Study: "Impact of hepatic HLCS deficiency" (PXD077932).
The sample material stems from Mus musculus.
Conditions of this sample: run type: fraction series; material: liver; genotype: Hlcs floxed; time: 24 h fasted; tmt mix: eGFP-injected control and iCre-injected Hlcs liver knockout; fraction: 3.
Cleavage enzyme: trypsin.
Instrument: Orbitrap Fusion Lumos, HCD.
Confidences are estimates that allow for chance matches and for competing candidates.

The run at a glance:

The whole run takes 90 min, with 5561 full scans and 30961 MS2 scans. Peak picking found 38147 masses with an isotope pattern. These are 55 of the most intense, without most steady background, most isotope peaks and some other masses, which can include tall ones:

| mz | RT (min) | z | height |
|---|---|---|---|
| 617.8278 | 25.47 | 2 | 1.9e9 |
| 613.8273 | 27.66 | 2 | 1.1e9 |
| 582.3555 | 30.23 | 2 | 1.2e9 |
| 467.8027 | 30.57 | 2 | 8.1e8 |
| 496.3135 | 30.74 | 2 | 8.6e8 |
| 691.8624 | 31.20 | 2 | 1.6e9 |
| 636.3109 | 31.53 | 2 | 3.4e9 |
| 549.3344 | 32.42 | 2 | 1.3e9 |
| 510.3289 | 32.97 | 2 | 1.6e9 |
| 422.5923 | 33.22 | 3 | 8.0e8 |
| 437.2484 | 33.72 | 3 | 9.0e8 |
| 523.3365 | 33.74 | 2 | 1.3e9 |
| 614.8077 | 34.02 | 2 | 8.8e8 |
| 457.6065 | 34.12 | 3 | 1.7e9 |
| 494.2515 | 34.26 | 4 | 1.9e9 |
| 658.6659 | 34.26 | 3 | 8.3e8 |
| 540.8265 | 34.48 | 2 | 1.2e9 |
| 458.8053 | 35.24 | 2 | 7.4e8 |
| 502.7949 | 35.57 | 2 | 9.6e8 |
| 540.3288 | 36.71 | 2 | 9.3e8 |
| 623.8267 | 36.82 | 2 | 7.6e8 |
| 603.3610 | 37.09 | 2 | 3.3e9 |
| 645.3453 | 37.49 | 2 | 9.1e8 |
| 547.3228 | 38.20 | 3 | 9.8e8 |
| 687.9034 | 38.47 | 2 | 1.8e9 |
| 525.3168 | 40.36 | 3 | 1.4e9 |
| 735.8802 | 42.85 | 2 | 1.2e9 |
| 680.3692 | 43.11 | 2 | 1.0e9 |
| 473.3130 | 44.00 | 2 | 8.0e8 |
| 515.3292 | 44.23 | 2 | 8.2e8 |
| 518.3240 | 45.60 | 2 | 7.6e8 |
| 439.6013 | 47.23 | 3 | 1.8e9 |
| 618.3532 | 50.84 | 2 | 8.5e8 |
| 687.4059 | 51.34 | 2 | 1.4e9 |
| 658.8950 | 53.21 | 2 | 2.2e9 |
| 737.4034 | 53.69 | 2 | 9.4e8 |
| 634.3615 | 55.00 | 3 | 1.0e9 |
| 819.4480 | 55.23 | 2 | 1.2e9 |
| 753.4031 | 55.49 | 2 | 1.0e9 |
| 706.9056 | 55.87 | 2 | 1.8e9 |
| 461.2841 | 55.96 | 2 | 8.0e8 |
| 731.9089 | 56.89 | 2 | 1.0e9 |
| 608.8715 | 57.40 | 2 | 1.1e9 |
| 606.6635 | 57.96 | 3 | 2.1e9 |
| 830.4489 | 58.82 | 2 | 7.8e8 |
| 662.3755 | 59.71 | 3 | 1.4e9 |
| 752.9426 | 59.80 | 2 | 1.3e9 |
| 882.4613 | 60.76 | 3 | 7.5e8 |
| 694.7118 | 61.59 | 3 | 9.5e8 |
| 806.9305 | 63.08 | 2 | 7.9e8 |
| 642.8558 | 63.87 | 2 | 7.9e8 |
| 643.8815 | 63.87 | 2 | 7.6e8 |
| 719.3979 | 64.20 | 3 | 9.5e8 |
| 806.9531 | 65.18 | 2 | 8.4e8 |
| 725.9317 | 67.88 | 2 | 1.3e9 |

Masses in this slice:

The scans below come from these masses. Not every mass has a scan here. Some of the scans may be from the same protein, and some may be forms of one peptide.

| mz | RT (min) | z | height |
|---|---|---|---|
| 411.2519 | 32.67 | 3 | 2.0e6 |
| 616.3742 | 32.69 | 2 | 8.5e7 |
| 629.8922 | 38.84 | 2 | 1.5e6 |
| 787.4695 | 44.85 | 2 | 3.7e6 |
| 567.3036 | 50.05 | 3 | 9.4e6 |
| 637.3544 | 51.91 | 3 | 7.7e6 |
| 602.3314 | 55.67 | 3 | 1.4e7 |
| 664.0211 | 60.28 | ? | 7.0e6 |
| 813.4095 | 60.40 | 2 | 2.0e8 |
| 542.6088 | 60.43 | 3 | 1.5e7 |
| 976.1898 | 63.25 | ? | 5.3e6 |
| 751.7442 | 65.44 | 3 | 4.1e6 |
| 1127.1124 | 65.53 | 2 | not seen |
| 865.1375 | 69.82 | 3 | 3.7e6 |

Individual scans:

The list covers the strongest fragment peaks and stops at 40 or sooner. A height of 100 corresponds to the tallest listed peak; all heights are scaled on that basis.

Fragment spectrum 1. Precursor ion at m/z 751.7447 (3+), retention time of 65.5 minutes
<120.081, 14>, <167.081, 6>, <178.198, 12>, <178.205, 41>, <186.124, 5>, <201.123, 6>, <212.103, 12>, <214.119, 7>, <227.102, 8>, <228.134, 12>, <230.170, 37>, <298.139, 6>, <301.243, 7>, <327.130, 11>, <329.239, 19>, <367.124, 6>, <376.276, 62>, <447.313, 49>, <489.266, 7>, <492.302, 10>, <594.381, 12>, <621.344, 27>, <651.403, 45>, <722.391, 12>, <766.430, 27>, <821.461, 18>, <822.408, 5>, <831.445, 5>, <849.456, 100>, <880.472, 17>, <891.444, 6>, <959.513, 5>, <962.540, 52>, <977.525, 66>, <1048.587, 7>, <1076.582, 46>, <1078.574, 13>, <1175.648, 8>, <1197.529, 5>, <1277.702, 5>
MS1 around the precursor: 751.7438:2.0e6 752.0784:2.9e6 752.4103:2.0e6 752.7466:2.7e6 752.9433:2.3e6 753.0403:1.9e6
Peak assignments: 376.276: y_1; 447.313: y_2; 594.381: y_3; 651.403: y_4; 766.430: y_5; 880.472: y_6; 977.525: y_7; 489.266: y_7^2+; 1078.574: y_8; 329.239: b_1; 492.302: b_2; 621.344: b_3; 849.456: b_5; 962.540: b_6; 1076.582: b_7; 1175.648: b_8; 959.513: y_7-18; 831.445: b_5-18; 301.243: a_1; 821.461: a_5; 1048.587: a_7; 186.124: int(NV-28); 201.123: int(VT); 212.103: int(PN); 214.119: int(NV); 228.134: int(LN); 327.130: int(PND); 120.081: imm F; 230.170: whole tag
Proposed peptides:
* [+229.1629]-VYEEVLNVTPNDGFAK[+229.1629] (99%)
Source protein: Aspartyl/asparaginyl beta-hydroxylase (Asph, Q8BSY0)

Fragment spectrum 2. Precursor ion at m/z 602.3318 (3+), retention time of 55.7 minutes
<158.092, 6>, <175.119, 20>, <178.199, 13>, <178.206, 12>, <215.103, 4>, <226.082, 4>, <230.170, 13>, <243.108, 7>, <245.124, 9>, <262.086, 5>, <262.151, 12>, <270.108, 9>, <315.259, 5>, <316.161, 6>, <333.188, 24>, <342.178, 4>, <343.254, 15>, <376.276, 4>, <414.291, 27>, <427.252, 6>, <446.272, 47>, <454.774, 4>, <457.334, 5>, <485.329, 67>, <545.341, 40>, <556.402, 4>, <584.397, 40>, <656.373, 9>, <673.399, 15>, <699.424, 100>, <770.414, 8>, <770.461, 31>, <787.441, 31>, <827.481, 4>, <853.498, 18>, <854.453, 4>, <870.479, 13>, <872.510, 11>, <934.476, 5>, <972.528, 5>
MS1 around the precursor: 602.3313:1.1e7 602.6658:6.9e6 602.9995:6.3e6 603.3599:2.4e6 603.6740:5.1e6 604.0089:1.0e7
Peak assignments: 175.119: y_1; 262.151: y_2; 333.188: y_3; 446.272: y_4; 545.341: y_5; 673.399: y_6; 787.441: y_7; 934.476: y_8; 343.254: b_1; 414.291: b_2; 485.329: b_3; 584.397: b_4; 699.424: b_5; 770.461: b_6; 158.092: y_1-17; 245.124: y_2-17; 316.161: y_3-17; 656.373: y_6-17; 770.414: y_7-17; 870.479: y_8-64; 853.498: b_7-18; 315.259: a_1; 457.334: a_3; 556.402: a_4; 215.103: int(VD); 243.108: int(NQ); 262.086: int(M[+15.9949]N); 342.178: int(NQV); 230.170: whole tag
Proposed peptides:
* [+229.1629]-LAAVDATM[+15.9949]NQVLASR (99%)
Source protein: a variant or close relative of Protein disulfide-isomerase A6 (Pdia6, Q922R8)

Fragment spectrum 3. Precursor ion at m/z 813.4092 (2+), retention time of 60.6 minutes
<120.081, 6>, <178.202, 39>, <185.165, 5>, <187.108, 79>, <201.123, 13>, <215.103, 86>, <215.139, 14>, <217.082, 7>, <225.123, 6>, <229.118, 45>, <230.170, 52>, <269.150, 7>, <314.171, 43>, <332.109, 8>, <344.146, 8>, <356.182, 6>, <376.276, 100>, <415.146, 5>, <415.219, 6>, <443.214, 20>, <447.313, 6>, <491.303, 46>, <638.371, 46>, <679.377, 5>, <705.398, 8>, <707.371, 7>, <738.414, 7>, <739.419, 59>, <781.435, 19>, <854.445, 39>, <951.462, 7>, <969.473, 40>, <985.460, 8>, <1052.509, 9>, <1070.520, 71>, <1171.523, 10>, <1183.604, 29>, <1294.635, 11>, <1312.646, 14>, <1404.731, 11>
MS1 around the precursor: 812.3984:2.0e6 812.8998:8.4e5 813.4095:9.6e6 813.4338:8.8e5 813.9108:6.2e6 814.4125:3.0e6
Peak assignments: 376.276: y_1; 491.303: y_2; 638.371: y_3; 739.419: y_4; 854.445: y_5; 969.473: y_6; 1070.520: y_7; 1183.604: y_8; 1312.646: y_9; 215.103: b_2; 314.171: b_3; 443.214: b_4; 951.462: y_6-18; 1052.509: y_7-18; 1294.635: y_9-18; 187.108: a_2; 415.219: a_4; 201.123: int(VE-28); 215.139: int(LT); 217.082: int(TD); 229.118: int(VE); 332.109: int(TDD); 120.081: imm F; 230.170: whole tag
Proposed peptides:
* DVVELTDDTFDK[+229.1629] (99%)
Source protein: Protein disulfide-isomerase A6 (Pdia6, Q922R8)

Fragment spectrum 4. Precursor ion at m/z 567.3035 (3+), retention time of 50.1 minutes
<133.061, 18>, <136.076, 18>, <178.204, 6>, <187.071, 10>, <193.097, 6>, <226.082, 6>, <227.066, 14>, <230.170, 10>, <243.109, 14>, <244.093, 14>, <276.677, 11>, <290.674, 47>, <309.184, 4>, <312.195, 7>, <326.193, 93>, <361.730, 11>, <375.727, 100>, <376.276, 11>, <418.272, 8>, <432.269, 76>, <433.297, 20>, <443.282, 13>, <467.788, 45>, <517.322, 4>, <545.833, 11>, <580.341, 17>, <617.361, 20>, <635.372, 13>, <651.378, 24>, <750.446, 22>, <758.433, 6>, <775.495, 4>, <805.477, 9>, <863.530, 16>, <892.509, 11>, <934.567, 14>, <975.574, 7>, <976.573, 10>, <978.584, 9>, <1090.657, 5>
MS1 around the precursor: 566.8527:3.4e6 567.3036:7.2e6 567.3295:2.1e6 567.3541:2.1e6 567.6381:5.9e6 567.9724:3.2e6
Peak assignments: 133.061: y_1; 443.282: b_2; 580.341: b_3; 290.674: b_3^2+; 651.378: b_4; 326.193: b_4^2+; 750.446: b_5; 375.727: b_5^2+; 863.530: b_6; 432.269: b_6^2+; 934.567: b_7; 467.788: b_7^2+; 517.322: b_8^2+; 1090.657: b_9; 545.833: b_9^2+; 243.109: y_2-18; 244.093: y_2-17; 187.071: int(GE); 136.076: imm Y; 230.170: whole tag
Proposed peptides:
* [+229.1629]-VNHAVLAVGYGEQN (99%)
Source protein: Pro-cathepsin H (Ctsh, P49935)

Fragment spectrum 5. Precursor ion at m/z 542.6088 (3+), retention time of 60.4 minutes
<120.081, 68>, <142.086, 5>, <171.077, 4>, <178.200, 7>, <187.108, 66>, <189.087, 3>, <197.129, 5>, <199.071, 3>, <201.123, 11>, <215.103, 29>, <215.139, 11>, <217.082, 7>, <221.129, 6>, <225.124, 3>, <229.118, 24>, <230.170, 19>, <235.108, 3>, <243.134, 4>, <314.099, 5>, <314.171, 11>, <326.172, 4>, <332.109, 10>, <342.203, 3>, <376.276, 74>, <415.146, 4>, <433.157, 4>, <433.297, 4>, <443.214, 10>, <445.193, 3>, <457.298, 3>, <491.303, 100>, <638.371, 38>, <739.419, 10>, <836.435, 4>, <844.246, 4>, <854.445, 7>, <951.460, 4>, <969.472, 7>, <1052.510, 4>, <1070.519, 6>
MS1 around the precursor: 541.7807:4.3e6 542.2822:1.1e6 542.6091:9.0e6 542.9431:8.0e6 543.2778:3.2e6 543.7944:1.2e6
Same neutral mass as scan 3, in a different charge state and at about the same time. Shared peaks include scan 3's b_4, y_1, y_2, y_3, y_4, y_5, y_6 and y_7.
Peak assignments: 376.276: y_1; 491.303: y_2; 638.371: y_3; 739.419: y_4; 854.445: y_5; 969.472: y_6; 1070.519: y_7; 215.103: b_2; 314.171: b_3; 443.214: b_4; 836.435: y_5-18; 951.460: y_6-18; 1052.510: y_7-18; 187.108: a_2; 189.087: int(TD-28); 197.129: int(LT-18); 199.071: int(TD-18); 201.123: int(VE-28); 215.139: int(LT); 217.082: int(TD); 225.124: int(EL-18); 229.118: int(VE); 243.134: int(EL); 314.099: int(TDD-18); 332.109: int(TDD); 342.203: int(VEL); 433.157: int(TDDT); 445.193: int(LTDD); 120.081: imm F; 230.170: whole tag
Proposed peptides:
* DVVELTDDTFDK[+229.1629] (99%)
Source protein: Protein disulfide-isomerase A6 (Pdia6, Q922R8)

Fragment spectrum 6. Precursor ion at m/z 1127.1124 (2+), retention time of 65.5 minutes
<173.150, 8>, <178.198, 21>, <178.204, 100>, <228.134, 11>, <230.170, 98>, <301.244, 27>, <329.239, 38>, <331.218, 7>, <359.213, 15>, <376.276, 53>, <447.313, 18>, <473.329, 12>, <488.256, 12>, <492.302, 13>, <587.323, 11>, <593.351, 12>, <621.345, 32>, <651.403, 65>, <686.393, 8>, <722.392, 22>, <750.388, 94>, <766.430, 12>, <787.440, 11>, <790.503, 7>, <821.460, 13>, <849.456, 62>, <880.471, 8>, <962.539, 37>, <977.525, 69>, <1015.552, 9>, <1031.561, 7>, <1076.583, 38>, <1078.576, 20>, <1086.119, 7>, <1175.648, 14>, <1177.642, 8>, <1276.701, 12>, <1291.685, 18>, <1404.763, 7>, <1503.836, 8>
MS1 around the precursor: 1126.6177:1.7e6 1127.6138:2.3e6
Same neutral mass as scan 1, at another charge and at about the same time. Recurring here: that scan's b_8, y_1, y_2, y_4, y_5, y_6, y_7 and y_8.
Peak assignments: 376.276: y_1; 447.313: y_2; 651.403: y_4; 766.430: y_5; 880.471: y_6; 977.525: y_7; 1078.576: y_8; 1177.642: y_9; 1291.685: y_10; 1404.763: y_11; 1503.836: y_12; 329.239: b_1; 492.302: b_2; 621.345: b_3; 750.388: b_4; 849.456: b_5; 962.539: b_6; 1076.583: b_7; 1175.648: b_8; 1276.701: b_9; 301.244: a_1; 593.351: a_3; 722.392: a_4; 821.460: a_5; 228.134: int(LN); 230.170: whole tag
Proposed peptides:
* [+229.1629]-VYEEVLNVTPNDGFAK[+229.1629] (99%)
Source protein: Aspartyl/asparaginyl beta-hydroxylase (Asph, Q8BSY0)

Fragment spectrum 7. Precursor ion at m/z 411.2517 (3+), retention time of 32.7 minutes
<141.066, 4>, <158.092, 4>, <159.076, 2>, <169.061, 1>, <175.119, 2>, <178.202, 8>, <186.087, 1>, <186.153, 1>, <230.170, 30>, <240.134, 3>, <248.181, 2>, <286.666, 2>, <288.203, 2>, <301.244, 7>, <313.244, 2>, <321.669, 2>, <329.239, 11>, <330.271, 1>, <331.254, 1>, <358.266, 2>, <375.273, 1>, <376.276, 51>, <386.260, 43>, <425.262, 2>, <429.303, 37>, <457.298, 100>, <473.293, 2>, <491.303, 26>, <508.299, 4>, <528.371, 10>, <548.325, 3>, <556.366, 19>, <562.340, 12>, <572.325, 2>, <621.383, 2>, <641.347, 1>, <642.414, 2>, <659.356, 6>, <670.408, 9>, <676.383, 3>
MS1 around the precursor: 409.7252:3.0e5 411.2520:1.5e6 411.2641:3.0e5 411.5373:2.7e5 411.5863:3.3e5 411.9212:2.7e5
Peak assignments: 376.276: y_1; 491.303: y_2; 562.340: y_3; 676.383: y_4; 329.239: b_1; 386.260: b_2; 457.298: b_3; 556.366: b_4; 670.408: b_5; 473.293: y_2-18; 659.356: y_4-17; 301.244: a_1; 358.266: a_2; 429.303: a_3; 528.371: a_4; 642.414: a_5; 158.092: int(NA-28); 186.087: int(NA); 230.170: whole tag
Proposed peptides:
* [+229.1629]-VGAVNADK[+229.1629] (99%)
Source protein: Protein disulfide-isomerase A6 (Pdia6, Q922R8)

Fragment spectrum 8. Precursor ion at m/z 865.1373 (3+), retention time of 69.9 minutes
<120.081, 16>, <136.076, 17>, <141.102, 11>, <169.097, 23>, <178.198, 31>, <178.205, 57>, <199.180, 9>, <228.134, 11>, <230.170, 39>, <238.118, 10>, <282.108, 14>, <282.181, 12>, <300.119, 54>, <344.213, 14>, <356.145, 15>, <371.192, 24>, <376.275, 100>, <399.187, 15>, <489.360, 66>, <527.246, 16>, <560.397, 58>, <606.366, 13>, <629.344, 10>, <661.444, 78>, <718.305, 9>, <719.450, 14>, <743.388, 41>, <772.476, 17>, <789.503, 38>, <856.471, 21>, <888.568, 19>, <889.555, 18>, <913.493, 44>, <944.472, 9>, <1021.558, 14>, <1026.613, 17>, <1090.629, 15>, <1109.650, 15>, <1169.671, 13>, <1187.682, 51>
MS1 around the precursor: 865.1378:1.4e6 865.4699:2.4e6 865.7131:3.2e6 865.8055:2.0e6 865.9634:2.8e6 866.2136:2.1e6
Peak assignments: 376.275: y_1; 489.360: y_2; 560.397: y_3; 661.444: y_4; 789.503: y_5; 888.568: y_6; 1090.629: y_8; 1187.682: y_9; 772.476: y_5-17; 1169.671: y_9-18; 944.472: b_9-18; 199.180: a_2; 141.102: int(PA-28); 169.097: int(PA); 228.134: int(VQ); 282.108: int(PSD-18); 282.181: int(PAL); 300.119: int(PSD); 399.187: int(PSDV); 527.246: int(PSDVQ); 120.081: imm F; 136.076: imm Y; 230.170: whole tag
Proposed peptides:
* LLSSAFDEVYPALPSDVQTAIK[+229.1629] (90%)
Source protein: Importin-5 (Ipo5, Q8BKC5)

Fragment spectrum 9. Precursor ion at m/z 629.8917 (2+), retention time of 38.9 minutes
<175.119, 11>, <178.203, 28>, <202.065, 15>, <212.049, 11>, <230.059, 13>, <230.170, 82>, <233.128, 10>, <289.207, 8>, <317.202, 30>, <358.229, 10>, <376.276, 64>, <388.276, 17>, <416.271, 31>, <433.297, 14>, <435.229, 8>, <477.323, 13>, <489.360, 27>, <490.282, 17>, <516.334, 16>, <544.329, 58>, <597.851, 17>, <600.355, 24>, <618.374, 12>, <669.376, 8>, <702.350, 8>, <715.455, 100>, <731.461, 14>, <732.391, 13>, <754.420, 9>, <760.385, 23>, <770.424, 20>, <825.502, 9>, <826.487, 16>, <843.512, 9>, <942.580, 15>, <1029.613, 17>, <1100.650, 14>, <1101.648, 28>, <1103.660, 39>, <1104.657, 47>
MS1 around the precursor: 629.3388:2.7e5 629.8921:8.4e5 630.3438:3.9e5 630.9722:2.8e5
Peak assignments: 376.276: y_1; 489.360: y_2; 715.455: y_4; 358.229: y_4^2+; 843.512: y_5; 942.580: y_6; 317.202: b_1; 416.271: b_2; 544.329: b_3; 770.424: b_5; 825.502: y_5-18; 826.487: y_5-17; 289.207: a_1; 388.276: a_2; 516.334: a_3; 230.170: whole tag
Proposed peptides:
* [+229.1629]-SVQPELK[+229.1629] (99%)
Source protein: Solute carrier organic anion transporter family member 1B2 (Slco1b2, Q9JJL3)

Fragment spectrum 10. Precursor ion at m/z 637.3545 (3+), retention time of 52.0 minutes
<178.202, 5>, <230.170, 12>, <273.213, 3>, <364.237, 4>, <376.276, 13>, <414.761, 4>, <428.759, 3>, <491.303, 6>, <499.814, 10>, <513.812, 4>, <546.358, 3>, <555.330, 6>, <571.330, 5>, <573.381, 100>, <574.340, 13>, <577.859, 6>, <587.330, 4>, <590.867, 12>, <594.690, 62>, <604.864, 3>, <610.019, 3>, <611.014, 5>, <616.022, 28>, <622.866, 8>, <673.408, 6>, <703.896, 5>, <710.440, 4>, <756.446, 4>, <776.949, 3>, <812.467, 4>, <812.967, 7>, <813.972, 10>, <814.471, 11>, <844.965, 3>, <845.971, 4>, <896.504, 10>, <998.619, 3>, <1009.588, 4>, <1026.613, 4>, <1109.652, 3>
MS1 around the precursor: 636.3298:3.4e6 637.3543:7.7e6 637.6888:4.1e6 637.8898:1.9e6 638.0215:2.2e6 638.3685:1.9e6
Peak assignments: 376.276: y_1; 491.303: y_2; 364.237: b_4^2+; 428.759: b_5^2+; 1026.613: b_7; 513.812: b_7^2+; 587.330: b_8^2+; 574.340: y_3-64; 673.408: y_4-64; 710.440: b_4-17; 896.504: b_6-17; 1009.588: b_7-17; 1109.652: b_8-64; 998.619: a_7; 616.022: precursor-64^3+; 230.170: whole tag
Proposed peptides:
* [+229.1629]-LIRDEGLM[+15.9949]VM[+15.9949]DK[+229.1629] (90%)
Source protein: Aspartyl/asparaginyl beta-hydroxylase (Asph, Q8BSY0)

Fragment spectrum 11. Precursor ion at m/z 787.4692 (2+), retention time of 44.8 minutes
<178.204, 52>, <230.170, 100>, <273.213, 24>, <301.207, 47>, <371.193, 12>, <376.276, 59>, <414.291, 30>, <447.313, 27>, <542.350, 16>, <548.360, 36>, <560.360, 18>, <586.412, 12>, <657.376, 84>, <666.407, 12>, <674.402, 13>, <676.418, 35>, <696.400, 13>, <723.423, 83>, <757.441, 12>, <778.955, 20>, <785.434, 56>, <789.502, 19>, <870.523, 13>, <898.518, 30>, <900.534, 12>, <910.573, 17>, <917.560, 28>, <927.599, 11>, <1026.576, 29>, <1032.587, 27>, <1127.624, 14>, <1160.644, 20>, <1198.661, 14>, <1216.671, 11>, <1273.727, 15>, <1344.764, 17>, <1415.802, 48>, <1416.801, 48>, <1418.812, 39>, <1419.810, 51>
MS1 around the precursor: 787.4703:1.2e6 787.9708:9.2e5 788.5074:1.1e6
Peak assignments: 376.276: y_1; 447.313: y_2; 548.360: y_3; 676.418: y_4; 789.502: y_5; 917.560: y_6; 1032.587: y_7; 1160.644: y_8; 1273.727: y_9; 301.207: b_1; 414.291: b_2; 542.350: b_3; 657.376: b_4; 785.434: b_5; 898.518: b_6; 1026.576: b_7; 1127.624: b_8; 1198.661: b_9; 900.534: y_6-17; 273.213: a_1; 757.441: a_5; 870.523: a_6; 778.955: precursor-17^2+; 230.170: whole tag
Proposed peptides:
* [+229.1629]-ALQDQIQTAK[+229.1629] (99%)
Source protein: GRIP1-associated protein 1 (Gripap1, Q8VD04)

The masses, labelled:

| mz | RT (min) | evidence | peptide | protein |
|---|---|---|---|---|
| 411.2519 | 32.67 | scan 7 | [+229.1629]-VGAVNADK[+229.1629] | Pdia6 |
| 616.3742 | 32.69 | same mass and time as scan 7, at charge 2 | [+229.1629]-VGAVNADK[+229.1629] | Pdia6 |
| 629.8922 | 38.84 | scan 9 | [+229.1629]-SVQPELK[+229.1629] | Slco1b2 |
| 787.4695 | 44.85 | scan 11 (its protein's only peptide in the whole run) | [+229.1629]-ALQDQIQTAK[+229.1629] | Gripap1 (rests on one peptide) |
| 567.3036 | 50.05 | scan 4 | [+229.1629]-VNHAVLAVGYGEQN | Ctsh |
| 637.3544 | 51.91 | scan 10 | [+229.1629]-LIRDEGLM[+15.9949]VM[+15.9949]DK[+229.1629] | Asph |
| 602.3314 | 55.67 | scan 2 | [+229.1629]-LAAVDATM[+15.9949]NQVLASR | a variant or close relative of Pdia6 |
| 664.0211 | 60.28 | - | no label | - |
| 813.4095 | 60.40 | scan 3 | DVVELTDDTFDK[+229.1629] | Pdia6 |
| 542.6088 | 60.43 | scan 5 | DVVELTDDTFDK[+229.1629] | Pdia6 |
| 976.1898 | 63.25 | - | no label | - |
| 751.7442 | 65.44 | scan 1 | [+229.1629]-VYEEVLNVTPNDGFAK[+229.1629] | Asph |
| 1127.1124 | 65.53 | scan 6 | [+229.1629]-VYEEVLNVTPNDGFAK[+229.1629] | Asph |
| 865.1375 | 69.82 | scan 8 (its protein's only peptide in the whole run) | LLSSAFDEVYPALPSDVQTAIK[+229.1629] | Ipo5 (rests on one peptide) |

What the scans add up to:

- Scans 1, 6 and 10: 2 peptides of Aspartyl/asparaginyl beta-hydroxylase (Asph, Q8BSY0). These scans cover residues 459-474 and 579-590 of its 741 residues.
- Scans 2, 3, 5 and 7: 3 peptides of Protein disulfide-isomerase A6 (Pdia6, Q922R8) or of its close relatives.